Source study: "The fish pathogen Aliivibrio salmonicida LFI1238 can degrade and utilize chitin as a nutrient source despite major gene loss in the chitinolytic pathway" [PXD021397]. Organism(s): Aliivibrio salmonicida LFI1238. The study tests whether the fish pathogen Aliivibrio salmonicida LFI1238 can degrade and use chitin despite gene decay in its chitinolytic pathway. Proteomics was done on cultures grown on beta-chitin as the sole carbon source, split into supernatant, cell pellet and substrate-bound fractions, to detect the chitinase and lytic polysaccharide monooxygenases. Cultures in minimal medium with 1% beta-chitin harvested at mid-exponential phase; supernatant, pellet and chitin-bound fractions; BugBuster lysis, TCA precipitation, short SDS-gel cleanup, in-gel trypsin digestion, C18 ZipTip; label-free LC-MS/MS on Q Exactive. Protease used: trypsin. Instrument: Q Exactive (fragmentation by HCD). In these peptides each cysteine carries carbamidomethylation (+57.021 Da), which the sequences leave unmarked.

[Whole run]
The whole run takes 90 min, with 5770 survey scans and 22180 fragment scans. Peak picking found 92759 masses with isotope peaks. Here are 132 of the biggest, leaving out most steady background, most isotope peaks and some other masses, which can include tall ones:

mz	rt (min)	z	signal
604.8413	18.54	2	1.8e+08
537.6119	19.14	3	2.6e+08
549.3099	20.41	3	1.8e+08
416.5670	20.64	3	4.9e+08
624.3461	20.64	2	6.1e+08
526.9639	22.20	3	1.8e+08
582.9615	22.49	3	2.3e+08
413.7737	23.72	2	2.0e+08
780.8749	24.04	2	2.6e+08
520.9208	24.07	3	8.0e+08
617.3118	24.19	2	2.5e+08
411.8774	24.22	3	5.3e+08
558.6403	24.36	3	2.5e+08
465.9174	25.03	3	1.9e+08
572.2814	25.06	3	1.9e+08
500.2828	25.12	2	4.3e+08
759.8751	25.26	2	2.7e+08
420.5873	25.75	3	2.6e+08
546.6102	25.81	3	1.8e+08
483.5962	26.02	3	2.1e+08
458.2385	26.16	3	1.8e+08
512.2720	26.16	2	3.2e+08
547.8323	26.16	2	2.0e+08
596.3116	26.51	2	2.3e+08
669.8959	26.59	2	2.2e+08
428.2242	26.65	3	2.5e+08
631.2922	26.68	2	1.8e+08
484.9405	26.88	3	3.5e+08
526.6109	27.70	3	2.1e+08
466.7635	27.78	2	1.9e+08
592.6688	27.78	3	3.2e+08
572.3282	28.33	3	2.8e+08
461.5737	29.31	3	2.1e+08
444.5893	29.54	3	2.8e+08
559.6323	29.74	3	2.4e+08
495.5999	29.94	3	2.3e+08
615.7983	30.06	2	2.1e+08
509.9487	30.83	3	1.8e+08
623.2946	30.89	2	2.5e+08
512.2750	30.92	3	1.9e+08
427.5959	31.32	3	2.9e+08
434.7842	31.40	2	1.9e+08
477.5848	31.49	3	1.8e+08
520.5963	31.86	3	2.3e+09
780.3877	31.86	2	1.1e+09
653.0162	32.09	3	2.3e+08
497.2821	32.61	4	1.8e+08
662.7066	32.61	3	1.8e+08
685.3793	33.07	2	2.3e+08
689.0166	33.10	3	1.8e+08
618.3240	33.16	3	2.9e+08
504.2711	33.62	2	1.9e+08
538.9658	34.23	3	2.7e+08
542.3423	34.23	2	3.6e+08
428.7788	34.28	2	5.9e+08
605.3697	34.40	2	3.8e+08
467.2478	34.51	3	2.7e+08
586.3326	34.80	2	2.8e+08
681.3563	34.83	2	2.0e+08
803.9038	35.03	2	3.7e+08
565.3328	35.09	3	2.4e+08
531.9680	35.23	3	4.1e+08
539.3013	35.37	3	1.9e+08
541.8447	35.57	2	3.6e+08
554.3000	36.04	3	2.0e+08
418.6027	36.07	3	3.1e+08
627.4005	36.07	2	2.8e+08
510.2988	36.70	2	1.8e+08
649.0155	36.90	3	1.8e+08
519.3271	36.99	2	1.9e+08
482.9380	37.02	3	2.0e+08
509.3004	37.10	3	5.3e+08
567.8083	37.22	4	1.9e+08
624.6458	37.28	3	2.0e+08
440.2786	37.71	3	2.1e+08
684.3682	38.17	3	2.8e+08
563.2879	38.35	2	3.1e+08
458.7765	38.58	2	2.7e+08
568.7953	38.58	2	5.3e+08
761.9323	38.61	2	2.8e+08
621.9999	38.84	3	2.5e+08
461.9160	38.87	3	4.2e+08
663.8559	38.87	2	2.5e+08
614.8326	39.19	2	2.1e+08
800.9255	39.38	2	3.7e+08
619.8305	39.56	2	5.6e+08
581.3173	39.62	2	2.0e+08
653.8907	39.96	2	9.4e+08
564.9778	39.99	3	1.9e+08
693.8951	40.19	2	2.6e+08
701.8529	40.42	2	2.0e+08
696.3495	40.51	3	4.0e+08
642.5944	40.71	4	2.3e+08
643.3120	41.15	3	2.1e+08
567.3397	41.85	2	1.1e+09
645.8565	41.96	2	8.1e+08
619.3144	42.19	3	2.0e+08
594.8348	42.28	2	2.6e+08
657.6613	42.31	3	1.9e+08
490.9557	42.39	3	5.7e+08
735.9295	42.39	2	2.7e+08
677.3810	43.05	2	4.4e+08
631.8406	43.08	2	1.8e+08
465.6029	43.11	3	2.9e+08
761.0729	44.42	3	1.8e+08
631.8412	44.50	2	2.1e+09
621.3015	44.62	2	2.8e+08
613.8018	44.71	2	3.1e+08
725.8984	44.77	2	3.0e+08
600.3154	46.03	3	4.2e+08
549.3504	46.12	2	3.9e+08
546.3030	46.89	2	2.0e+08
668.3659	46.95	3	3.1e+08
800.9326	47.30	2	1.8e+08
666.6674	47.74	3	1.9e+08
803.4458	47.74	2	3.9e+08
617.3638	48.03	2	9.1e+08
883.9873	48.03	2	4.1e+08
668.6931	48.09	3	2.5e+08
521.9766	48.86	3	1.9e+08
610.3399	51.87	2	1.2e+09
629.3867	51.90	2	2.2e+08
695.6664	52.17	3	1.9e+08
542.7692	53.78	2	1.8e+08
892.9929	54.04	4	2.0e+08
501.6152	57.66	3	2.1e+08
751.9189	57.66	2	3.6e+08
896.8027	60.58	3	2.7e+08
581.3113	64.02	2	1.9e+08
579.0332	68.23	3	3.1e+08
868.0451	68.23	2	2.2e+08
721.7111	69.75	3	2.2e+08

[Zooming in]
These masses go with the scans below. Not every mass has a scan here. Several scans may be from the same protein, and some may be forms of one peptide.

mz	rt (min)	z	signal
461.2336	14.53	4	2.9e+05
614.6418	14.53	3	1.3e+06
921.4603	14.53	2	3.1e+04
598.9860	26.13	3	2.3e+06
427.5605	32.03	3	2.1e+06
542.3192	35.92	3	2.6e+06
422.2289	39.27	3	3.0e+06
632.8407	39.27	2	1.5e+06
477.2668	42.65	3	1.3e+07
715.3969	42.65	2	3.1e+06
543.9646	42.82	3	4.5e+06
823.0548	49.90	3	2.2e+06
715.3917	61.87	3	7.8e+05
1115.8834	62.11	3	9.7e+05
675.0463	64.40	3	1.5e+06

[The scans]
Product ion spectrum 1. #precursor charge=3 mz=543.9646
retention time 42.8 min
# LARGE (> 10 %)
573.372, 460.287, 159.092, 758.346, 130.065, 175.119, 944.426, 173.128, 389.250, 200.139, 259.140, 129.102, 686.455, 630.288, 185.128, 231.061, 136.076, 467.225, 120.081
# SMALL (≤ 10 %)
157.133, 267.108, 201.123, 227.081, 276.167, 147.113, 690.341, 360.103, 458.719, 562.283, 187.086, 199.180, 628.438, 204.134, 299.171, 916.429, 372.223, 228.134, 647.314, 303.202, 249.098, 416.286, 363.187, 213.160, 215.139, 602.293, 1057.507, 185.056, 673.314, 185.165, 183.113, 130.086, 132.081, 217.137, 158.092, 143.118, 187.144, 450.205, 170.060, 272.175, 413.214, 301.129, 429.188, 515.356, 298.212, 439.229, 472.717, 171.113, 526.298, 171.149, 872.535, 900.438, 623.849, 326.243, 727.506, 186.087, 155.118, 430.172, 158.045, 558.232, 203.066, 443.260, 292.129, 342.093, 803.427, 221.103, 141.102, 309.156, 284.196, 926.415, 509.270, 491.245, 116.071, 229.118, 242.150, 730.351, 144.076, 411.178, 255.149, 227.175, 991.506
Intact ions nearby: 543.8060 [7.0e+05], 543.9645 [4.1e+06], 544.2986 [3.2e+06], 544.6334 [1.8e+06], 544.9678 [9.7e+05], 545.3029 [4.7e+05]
Fragment annotation: 175.119 [y1], 276.167 [y2], 389.250 [y3], 460.287 [y4], 573.372 [y5], 686.455 [y6], 872.535 [y7], 201.123 [b2], 467.225 [b4], 630.288 [b5], 758.346 [b6], 944.426 [b7], 472.717 [b7++], 1057.507 [b8], 158.092 [y1-NH3], 259.140 [y2-NH3], 372.223 [y3-NH3], 443.260 [y4-NH3], 183.113 [b2-H2O], 926.415 [b7-H2O], 173.128 [a2], 439.229 [a4], 602.293 [a5], 730.351 [a6], 916.429 [a7], 157.133 [int. IA-CO], 185.128 [int. IA], 187.144 [int. LT-CO], 199.180 [int. II-CO], 215.139 [int. LT], 227.175 [int. II], 249.098 [int. EH-H2O], 267.108 [int. EH], 292.129 [int. YQ], 298.212 [int. IIA], 301.129 [int. HY], 429.188 [int. HYQ], 430.172 [int. EHY], 558.232 [int. EHYQ], 136.076 [imm(Y)], 159.092 [imm(W)]
Assignment: SLEHYQWIIALTR [0.99]
Source protein: ribonucleoside-diphosphate reductase (VSAL_I1269, B6EK06)
Likely also present: NIQGIISTLQAQSEK, charge 3, m/z 543.97; its peaks: 147.113 [y1], 228.134 [b2], 363.187 [y3], 413.214 [b4], 491.245 [y4], 526.298 [b5], 562.283 [y5], 690.341 [y6], 803.427 [y7], 991.506 [y9]

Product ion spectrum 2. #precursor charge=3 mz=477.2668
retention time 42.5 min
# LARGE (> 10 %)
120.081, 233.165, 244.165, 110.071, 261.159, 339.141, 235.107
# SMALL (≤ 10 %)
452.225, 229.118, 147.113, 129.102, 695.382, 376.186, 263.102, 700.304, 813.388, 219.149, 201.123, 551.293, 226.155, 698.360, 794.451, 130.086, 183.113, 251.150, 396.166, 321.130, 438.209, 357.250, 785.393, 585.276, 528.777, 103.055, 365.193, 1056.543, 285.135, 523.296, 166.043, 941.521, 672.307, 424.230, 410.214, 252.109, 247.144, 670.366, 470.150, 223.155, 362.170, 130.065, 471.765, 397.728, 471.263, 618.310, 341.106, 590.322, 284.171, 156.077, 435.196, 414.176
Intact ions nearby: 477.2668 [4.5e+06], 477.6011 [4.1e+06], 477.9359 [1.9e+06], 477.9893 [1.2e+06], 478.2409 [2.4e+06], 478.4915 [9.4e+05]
Fragment annotation: 147.113 [y1], 244.165 [y2], 357.250 [y3], 695.382 [y6], 794.451 [y7], 397.728 [y7++], 941.521 [y8], 471.263 [y8++], 1056.543 [y9], 528.777 [y9++], 261.159 [b2], 129.102 [y1-H2O], 130.086 [y1-NH3], 226.155 [y2-H2O], 233.165 [a2], 201.123 [int. ID-CO], 219.149 [int. FV-CO], 223.155 [int. HI-CO], 229.118 [int. ID], 235.107 [int. DF-CO], 247.144 [int. FV], 251.150 [int. HI], 252.109 [int. NH], 263.102 [int. DF], 321.130 [int. SNH-H2O], 339.141 [int. SNH], 362.170 [int. DFV], 365.193 [int. NHI], 376.186 [int. FID], 438.209 [int. VSNH], 452.225 [int. SNHI], 110.071 [imm(H)], 120.081 [imm(F)], 471.765 [y8++ M+1]
Assignment: LFIDFVSNHIPK [0.99]
Source protein: Transcriptional regulator AphB (aphB, B6EJ38)

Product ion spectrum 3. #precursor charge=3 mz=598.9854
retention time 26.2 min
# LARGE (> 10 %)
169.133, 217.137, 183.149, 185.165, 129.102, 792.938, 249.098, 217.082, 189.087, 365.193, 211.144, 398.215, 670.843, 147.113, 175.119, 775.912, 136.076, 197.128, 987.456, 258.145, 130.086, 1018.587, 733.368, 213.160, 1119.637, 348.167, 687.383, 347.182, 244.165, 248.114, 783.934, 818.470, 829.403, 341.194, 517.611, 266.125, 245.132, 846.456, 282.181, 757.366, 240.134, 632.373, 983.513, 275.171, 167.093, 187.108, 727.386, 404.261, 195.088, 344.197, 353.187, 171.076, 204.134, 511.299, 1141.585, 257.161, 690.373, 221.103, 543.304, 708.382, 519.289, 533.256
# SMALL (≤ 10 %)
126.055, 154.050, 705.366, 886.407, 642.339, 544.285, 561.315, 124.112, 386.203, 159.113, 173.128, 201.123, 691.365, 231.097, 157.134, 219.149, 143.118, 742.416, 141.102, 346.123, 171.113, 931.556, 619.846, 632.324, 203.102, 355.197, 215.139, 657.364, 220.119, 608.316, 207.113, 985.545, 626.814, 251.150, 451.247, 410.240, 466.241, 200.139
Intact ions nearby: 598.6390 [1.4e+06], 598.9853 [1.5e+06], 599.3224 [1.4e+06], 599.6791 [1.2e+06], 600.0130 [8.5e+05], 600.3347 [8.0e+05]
Fragment annotation: 147.113 [y1], 275.171 [y2], 533.256 [y4], 632.324 [y5], 733.368 [y6], 846.456 [y7], 983.513 [y8], 1141.585 [y10], 670.843 [y12++], 727.386 [y13++], 775.912 [y14++], 517.611 [y14+++], 245.132 [b2], 129.102 [y1-H2O], 130.086 [y1-NH3], 257.161 [y2-H2O], 258.145 [y2-NH3], 386.203 [y3-H2O], 626.814 [y11-NH3++], 466.241 [b9-H2O++], 217.137 [a2]
Assignment: IMPLAQSAHLTVEEQK [0.99]
Source protein: Exported protein (VSAL_I2083, B6EI31)
Likely also present: VITGLGHTSLSVLDTKR, charge 3, m/z 599.68; its peaks: 175.119 [y1], 213.160 [b2], 404.261 [y3], 519.289 [y4], 632.373 [y5], 818.470 [y7], 931.556 [y8], 1018.587 [y9], 1119.637 [y10]

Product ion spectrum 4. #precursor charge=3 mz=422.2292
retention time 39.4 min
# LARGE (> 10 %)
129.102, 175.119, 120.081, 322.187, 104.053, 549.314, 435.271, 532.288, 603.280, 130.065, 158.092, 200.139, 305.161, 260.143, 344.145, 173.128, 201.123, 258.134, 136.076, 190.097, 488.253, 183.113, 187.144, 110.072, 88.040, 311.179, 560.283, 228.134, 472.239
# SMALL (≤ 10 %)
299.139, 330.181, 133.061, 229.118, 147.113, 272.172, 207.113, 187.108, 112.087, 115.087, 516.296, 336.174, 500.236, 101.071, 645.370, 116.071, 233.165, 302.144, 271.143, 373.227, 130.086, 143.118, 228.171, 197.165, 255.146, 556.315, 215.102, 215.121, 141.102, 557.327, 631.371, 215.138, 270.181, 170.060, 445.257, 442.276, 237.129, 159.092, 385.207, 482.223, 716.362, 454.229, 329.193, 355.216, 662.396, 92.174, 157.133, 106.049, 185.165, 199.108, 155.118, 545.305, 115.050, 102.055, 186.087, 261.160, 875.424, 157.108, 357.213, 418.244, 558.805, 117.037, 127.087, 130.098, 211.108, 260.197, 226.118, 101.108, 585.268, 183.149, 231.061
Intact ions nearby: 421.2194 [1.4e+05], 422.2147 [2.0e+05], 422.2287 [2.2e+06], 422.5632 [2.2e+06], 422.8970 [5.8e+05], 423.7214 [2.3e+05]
Fragment annotation: 175.119 [y1], 322.187 [y2], 435.271 [y3], 549.314 [y4], 662.396 [y5], 260.143 [b2], 373.227 [b3], 488.253 [b4], 603.280 [b5], 302.144 [b5++], 716.362 [b6], 157.108 [y1-H2O], 158.092 [y1-NH3], 305.161 [y2-NH3], 418.244 [y3-NH3], 532.288 [y4-NH3], 645.370 [y5-NH3], 875.424 [y7-NH3], 558.805 [y9-NH3++], 355.216 [b3-H2O], 585.268 [b5-H2O], 200.139 [int. LN-CO], 201.123 [int. LD-CO], 228.134 [int. LN], 229.118 [int. LD], 231.061 [int. DD], 233.165 [int. LF-CO], 261.160 [int. LF], 344.145 [int. LDD], 357.213 [int. KLD], 472.239 [int. KLDD], 88.040 [imm(D)], 101.108 [imm(K)], 104.053 [imm(M)], 112.087 [imm(R-NH3)], 120.081 [imm(F)]
Assignment: MKLDDLNLFR [0.98]
Source protein: Transcriptional regulator AphB (aphB, B6EJ38)

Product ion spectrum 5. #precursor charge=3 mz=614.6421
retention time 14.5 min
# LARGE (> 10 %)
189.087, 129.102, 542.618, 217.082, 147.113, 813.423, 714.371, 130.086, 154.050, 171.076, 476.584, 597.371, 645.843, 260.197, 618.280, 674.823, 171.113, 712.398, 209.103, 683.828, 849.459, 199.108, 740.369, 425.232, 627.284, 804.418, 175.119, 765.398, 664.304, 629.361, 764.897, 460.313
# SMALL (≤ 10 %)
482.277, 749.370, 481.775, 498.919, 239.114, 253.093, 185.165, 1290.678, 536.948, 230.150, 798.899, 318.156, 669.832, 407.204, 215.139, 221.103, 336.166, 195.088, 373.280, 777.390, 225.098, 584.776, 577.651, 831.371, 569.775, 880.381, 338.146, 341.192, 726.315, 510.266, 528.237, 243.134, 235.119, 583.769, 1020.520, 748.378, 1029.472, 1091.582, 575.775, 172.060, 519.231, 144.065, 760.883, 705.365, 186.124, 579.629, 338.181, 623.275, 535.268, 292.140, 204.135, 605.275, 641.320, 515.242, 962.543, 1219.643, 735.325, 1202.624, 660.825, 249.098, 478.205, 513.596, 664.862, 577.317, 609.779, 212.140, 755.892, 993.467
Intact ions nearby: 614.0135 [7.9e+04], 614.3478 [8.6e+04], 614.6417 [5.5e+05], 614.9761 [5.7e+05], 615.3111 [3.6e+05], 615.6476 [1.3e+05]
Fragment annotation: 147.113 [y1], 260.197 [y2], 373.280 [y3], 460.313 [y4], 597.371 [y5], 712.398 [y6], 849.459 [y7], 425.232 [y7++], 962.543 [y8], 481.775 [y8++], 1091.582 [y9], 1219.643 [y10], 1290.678 [y11], 645.843 [y11++], 714.371 [y12++], 764.897 [y13++], 510.266 [y13+++], 813.423 [y14++], 542.618 [y14+++], 217.082 [b2], 623.275 [b6], 880.381 [b8], 993.467 [b9], 735.325 [b13++], 129.102 [y1-H2O], 130.086 [y1-NH3], 1202.624 [y10-NH3], 705.365 [y12-H2O++], 755.892 [y13-H2O++], 804.418 [y14-H2O++], 726.315 [b13-H2O++], 189.087 [a2], 171.113 [int. PT-CO], 199.108 [int. PT], 209.103 [int. HA], 215.139 [int. EL-CO], 221.103 [int. TH-H2O], 225.098 [int. HS], 239.114 [int. TH], 243.134 [int. EL], 253.093 [int. HD], 318.156 [int. PTH-H2O], 336.166 [int. PTH], 338.181 [int. HSL], 407.204 [int. PTHA], 664.304 [int. PTHAQE], 482.277 [y8++ M+1], 765.398 [y13++ M+1]
Assignment: SEPTHAQELHDHSLLK [0.99]
Source protein: Transcriptional regulator AphB (aphB, B6EJ38)

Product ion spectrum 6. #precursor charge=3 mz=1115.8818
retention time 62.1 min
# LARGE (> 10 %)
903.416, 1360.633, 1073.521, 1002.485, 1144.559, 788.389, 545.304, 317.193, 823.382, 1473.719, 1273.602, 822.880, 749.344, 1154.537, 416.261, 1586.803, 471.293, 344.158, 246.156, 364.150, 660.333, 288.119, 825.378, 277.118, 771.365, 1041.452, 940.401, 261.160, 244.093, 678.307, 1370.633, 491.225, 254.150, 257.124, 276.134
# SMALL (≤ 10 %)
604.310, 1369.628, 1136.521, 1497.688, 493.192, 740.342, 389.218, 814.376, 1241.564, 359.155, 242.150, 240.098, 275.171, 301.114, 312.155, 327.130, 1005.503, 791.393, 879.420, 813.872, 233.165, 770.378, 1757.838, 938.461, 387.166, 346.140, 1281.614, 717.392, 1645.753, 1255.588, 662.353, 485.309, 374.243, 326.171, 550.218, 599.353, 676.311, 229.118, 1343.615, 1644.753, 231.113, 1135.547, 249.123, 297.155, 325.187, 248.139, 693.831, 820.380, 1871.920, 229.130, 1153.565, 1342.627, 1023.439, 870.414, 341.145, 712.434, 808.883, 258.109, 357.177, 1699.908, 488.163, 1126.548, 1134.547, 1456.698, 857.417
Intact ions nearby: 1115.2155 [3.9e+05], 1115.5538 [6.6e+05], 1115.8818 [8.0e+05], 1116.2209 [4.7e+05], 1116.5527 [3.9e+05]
Fragment annotation: 246.156 [y2], 317.193 [y3], 416.261 [y4], 545.304 [y5], 660.333 [y6], 788.389 [y7], 903.416 [y8], 1002.485 [y9], 1073.521 [y10], 1144.559 [y11], 1273.602 [y12], 1360.633 [y13], 1473.719 [y14], 1586.803 [y15], 364.150 [b3], 493.192 [b4], 550.218 [b5], 678.307 [b6], 825.378 [b7], 940.401 [b8], 1041.452 [b9], 1154.537 [b10], 1241.564 [b11], 1369.628 [b12], 1497.688 [b13], 749.344 [b13++], 1644.753 [b14], 822.880 [b14++], 1757.838 [b15], 879.420 [b15++], 229.130 [y2-NH3], 770.378 [y7-H2O], 771.365 [y7-NH3], 1126.548 [y11-H2O], 1255.588 [y12-H2O], 1342.627 [y13-H2O], 1343.615 [y13-NH3], 1456.698 [y14-NH3], 346.140 [b3-H2O], 1023.439 [b9-H2O], 1136.521 [b10-H2O], 676.311 [b12-H2O++], 740.342 [b13-H2O++], 813.872 [b14-H2O++], 870.414 [b15-H2O++], 229.118 [int. EV], 233.165 [int. FI-CO], 242.150 [int. AAV], 244.093 [int. DQ], 248.139 [int. QF-CO], 249.123 [int. EF-CO], 257.124 [int. QQ], 261.160 [int. FI], 276.134 [int. QF], 277.118 [int. EF], 288.119 [int. SEA], 344.158 [int. SQQ], 357.177 [int. AAVD], 359.155 [int. SEAA], 374.243 [int. FIL], 389.218 [int. QFI], 488.163 [int. DQDE], 491.225 [int. SQQF], 814.376 [b14-H2O++ M+1], 823.382 [b14++ M+1], 1370.633 [b12 M+1], 1645.753 [b14 M+1]
Assignment: SEFEGKFDTLSQQFILISEAAVDQDEVAAR picked at isotope +2 [0.99]
Source protein: Exported protein (VSAL_I2083, B6EI31)

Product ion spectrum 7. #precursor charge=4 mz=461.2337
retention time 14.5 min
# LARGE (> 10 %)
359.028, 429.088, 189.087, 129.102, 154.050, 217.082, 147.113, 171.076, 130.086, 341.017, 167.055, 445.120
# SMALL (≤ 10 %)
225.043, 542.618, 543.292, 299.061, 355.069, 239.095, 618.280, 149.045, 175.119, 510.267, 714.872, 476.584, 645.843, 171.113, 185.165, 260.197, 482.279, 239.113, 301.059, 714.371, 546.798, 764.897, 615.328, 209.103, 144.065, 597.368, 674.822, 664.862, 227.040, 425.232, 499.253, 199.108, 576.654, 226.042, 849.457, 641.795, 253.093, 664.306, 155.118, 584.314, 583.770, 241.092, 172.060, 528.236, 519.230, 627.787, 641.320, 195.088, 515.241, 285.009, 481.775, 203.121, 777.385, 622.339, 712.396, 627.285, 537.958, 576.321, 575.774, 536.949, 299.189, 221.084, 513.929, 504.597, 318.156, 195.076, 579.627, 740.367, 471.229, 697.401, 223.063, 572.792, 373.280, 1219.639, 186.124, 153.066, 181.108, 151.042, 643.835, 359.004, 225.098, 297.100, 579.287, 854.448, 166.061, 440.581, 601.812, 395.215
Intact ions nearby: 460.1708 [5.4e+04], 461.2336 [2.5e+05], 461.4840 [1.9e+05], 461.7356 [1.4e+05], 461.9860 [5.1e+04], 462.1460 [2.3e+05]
The same neutral mass as scan 5, in a different charge state and at about the same time. The peaks in common include that scan's y7++, y8++, y10, y11++, y12++, y13++, y13+++ and y14+++.
Fragment annotation: 147.113 [y1], 260.197 [y2], 373.280 [y3], 597.368 [y5], 299.189 [y5++], 712.396 [y6], 849.457 [y7], 425.232 [y7++], 481.775 [y8++], 1219.639 [y10], 645.843 [y11++], 714.371 [y12++], 476.584 [y12+++], 764.897 [y13++], 510.267 [y13+++], 542.618 [y14+++], 217.082 [b2], 129.102 [y1-H2O], 130.086 [y1-NH3], 601.812 [y10-NH3++], 189.087 [a2], 664.306 [int. PTHAQE], 714.872 [y12++ M+1]
Assignment: SEPTHAQELHDHSLLK [0.99]
Source protein: Transcriptional regulator AphB (aphB, B6EJ38)

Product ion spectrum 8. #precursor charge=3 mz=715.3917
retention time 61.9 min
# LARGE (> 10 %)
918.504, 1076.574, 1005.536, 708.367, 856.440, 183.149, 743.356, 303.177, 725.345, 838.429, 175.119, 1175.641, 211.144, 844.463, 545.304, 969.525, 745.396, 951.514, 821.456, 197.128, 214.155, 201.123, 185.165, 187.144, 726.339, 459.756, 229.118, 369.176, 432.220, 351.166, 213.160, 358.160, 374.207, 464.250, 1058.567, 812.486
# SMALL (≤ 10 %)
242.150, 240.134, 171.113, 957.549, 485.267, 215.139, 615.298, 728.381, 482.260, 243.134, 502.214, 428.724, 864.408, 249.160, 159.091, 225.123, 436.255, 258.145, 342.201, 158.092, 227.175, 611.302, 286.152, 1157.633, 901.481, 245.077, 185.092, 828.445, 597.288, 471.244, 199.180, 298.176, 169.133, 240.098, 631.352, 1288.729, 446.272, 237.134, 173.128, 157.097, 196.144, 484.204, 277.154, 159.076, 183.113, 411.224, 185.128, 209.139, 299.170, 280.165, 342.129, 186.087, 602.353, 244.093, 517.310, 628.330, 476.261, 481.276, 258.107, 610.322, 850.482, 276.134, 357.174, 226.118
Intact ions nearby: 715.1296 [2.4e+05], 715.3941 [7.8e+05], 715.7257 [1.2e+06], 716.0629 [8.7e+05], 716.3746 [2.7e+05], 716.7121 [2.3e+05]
Fragment annotation: 175.119 [y1], 303.177 [y2], 432.220 [y3], 545.304 [y4], 708.367 [y5], 821.456 [y6], 918.504 [y7], 459.756 [y7++], 1005.536 [y8], 1076.574 [y9], 1175.641 [y10], 1288.729 [y11], 242.150 [b2], 299.170 [b3], 628.330 [b6], 743.356 [b7], 856.440 [b8], 969.525 [b9], 158.092 [y1-NH3], 286.152 [y2-NH3], 901.481 [y7-NH3], 1058.567 [y9-H2O], 1157.633 [y10-H2O], 225.123 [b2-NH3], 369.176 [b4-NH3], 481.276 [b5-H2O], 482.260 [b5-NH3], 610.322 [b6-H2O], 611.302 [b6-NH3], 725.345 [b7-H2O], 838.429 [b8-H2O], 951.514 [b9-H2O], 214.155 [a2], 828.445 [a8], 157.097 [int. SP-CO], 159.076 [int. AS], 171.113 [int. IG], 173.128 [int. SL-CO], 183.113 [int. SL-H2O], 183.149 [int. PI-CO], 185.092 [int. SP], 199.180 [int. IL-CO], 201.123 [int. SL], 211.144 [int. PI], 215.139 [int. LE-CO], 227.175 [int. IL], 229.118 [int. DI], 240.098 [int. EQ-H2O], 240.134 [int. IGS-H2O], 243.134 [int. LE], 245.077 [int. ED], 249.160 [int. IY-CO], 258.107 [int. EQ], 258.145 [int. IGS], 277.154 [int. IY], 280.165 [int. SPI-H2O], 298.176 [int. SPI], 358.160 [int. LED], 374.207 [int. PIY]
Assignment: QIGSLEDILVASPIYLEQR [0.99]
Source protein: Transcriptional regulator AphB (aphB, B6EJ38)
Likely also present: IVEELNAAQGVVGNVGGYFQPIAELAAK, charge 4, m/z 715.13; its peaks: 213.160 [b2], 342.201 [b3], 471.244 [b4], 602.353 [y6], 812.486 [y8]

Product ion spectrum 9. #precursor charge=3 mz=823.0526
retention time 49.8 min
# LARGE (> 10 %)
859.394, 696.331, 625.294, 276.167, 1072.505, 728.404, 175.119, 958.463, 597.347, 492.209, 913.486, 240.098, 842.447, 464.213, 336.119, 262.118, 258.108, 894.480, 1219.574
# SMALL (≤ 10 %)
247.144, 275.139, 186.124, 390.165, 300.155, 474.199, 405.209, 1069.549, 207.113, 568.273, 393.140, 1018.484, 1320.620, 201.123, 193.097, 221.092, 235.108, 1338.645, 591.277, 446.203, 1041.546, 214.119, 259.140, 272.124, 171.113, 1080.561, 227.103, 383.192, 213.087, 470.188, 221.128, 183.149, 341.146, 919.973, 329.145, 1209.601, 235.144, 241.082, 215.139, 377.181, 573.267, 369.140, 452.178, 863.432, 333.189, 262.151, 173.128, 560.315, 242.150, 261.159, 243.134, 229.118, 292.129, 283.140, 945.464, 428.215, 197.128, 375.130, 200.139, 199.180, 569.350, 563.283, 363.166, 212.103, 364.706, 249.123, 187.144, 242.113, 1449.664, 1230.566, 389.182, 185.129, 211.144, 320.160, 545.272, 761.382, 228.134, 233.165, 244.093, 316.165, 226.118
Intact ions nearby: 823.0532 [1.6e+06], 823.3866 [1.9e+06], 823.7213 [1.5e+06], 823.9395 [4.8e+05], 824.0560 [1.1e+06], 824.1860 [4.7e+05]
Fragment annotation: no ion series assigned
Assignment: none found
A peptide near this m/z would explain some peaks: RVNGGLPAEWEEKTSAIIADLQANPANIASR, charge 4, m/z 823.68; its peaks: 175.119 [y1], 262.151 [y2], 333.189 [y3], 560.315 [y5], 597.347 [b6], 728.404 [y7], 842.447 [y8], 894.480 [b9], 913.486 [y9], 1041.546 [y10], 1080.561 [b10], 1209.601 [b11], 1338.645 [b12]

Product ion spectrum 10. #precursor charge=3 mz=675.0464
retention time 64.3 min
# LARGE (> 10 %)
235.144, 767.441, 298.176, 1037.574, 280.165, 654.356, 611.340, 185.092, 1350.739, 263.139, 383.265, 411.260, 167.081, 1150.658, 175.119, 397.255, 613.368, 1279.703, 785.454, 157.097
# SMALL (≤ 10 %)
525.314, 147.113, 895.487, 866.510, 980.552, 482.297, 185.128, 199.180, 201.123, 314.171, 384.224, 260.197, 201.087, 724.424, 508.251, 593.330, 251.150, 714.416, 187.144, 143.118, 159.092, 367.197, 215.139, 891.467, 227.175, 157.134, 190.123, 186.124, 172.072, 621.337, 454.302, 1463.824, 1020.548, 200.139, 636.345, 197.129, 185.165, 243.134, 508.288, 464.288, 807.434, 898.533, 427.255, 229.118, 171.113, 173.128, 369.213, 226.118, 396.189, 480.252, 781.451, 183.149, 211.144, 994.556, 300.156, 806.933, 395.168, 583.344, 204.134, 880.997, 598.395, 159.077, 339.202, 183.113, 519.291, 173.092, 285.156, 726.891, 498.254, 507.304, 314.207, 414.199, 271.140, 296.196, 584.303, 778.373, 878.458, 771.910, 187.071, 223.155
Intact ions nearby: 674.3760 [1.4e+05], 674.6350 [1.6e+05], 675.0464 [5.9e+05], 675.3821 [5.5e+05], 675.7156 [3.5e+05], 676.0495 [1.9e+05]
Fragment annotation: 147.113 [y1], 260.197 [y2], 397.255 [y3], 525.314 [y4], 654.356 [y5], 767.441 [y6], 384.224 [y6++], 866.510 [y7], 980.552 [y8], 1037.574 [y9], 519.291 [y9++], 1150.658 [y10], 1279.703 [y11], 1350.739 [y12], 1463.824 [y13], 880.997 [y16++], 263.139 [b2], 507.304 [y4-H2O], 508.288 [y4-NH3], 636.345 [y5-H2O], 1020.548 [y9-NH3], 235.144 [a2], 271.140 [int. GNV], 280.165 [int. PSL-H2O], 285.156 [int. IGN], 296.196 [int. SLI-H2O], 298.176 [int. PSL], 300.156 [int. EIG], 314.171 [int. IAE], 314.207 [int. SLI], 395.168 [int. EQH], 411.260 [int. PSLI], 414.199 [int. EIGN], 427.255 [int. LIAE], 482.297 [int. PSLIA], 508.251 [int. IEQH], 611.340 [int. PSLIAE]
Assignment: YVPSLIAEIGNVIEQHLK [0.99]
Source protein: ribonucleoside-diphosphate reductase (VSAL_I1269, B6EK06)

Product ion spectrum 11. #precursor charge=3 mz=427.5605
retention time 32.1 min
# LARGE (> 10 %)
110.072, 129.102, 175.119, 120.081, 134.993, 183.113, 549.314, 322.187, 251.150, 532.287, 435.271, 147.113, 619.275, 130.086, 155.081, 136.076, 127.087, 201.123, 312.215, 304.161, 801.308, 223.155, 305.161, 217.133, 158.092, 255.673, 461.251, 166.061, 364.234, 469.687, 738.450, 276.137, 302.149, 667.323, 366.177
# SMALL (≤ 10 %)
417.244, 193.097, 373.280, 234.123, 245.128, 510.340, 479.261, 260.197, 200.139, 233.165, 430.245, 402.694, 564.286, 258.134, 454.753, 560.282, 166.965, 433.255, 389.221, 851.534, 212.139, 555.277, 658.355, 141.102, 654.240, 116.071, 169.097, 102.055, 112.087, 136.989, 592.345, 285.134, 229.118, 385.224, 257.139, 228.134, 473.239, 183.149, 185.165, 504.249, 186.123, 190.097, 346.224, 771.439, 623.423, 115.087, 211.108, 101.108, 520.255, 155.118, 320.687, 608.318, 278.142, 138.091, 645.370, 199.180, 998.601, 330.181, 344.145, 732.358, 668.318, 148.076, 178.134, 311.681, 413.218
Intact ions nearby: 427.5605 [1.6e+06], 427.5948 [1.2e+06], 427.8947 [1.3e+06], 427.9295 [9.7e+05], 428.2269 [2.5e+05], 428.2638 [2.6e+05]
Compared with scan 4, this peptide measures about 15.99 Da heavier. Shared peaks include that scan's y1, y2, y3 and y4. Shifted by that mass: scan 4's b2 to 276.137, b3 to 389.221, b4 to 504.249, b5 to 619.275, b6 to 732.358.
Fragment annotation: 175.119 [y1], 322.187 [y2], 435.271 [y3], 549.314 [y4], 276.137 [b2], 389.221 [b3], 504.249 [b4], 619.275 [b5], 732.358 [b6], 158.092 [y1-NH3], 305.161 [y2-NH3], 532.287 [y4-NH3], 645.370 [y5-NH3], 212.139 [b2-CH4SO], 555.277 [b5-CH4SO], 344.145 [int. LDD], 101.108 [imm(K)], 112.087 [imm(R-NH3)], 120.081 [imm(F)]
Assignment: M(ox)KLDDLNLFR [0.99]
Source protein: Transcriptional regulator AphB (aphB, B6EJ38)
Likely also present: KGPFIDLHLLK, charge 3, m/z 427.60; its peaks: 147.113 [y1], 186.123 [b2], 260.197 [y2], 373.280 [y3], 430.245 [b4], 510.340 [y4], 623.423 [y5], 658.355 [b6], 738.450 [y6], 771.439 [b7], 851.534 [y7], 998.601 [y8]

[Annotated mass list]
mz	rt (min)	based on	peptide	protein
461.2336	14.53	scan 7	SEPTHAQELHDHSLLK	aphB
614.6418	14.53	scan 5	SEPTHAQELHDHSLLK	aphB
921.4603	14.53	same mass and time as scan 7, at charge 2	SEPTHAQELHDHSLLK	aphB
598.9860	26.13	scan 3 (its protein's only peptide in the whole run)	IMPLAQSAHLTVEEQK	Exported protein (B6EI31) (rests on one peptide)
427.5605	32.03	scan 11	M(ox)KLDDLNLFR	aphB
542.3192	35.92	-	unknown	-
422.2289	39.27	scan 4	MKLDDLNLFR	aphB
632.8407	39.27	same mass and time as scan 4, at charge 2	MKLDDLNLFR	aphB
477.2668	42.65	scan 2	LFIDFVSNHIPK	aphB
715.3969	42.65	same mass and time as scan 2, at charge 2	LFIDFVSNHIPK	aphB
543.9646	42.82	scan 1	SLEHYQWIIALTR	ribonucleoside-diphosphate reductase (B6EK06)
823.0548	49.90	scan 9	unknown	-
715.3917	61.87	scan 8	QIGSLEDILVASPIYLEQR	aphB
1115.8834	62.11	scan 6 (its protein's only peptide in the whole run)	SEFEGKFDTLSQQFILISEAAVDQDEVAAR picked at isotope +2	Exported protein (B6EI31) (rests on one peptide)
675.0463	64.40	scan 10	YVPSLIAEIGNVIEQHLK	ribonucleoside-diphosphate reductase (B6EK06)

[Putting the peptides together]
- Scans 1 and 10: 2 peptides of ribonucleoside-diphosphate reductase (VSAL_I1269, B6EK06). These scans cover residues 92-104 and 139-156 of its 229 residues.
- Scans 2, 4, 5, 7, 8 and 11: 4 peptides of Transcriptional regulator AphB (aphB, B6EJ38). These scans cover residues 1-10, 156-190 and 280-291 of its 291 residues.
- Scans 3 and 6: 2 peptides of Exported protein (VSAL_I2083, B6EI31). These scans cover residues 58-73 and 95-124 of its 145 residues.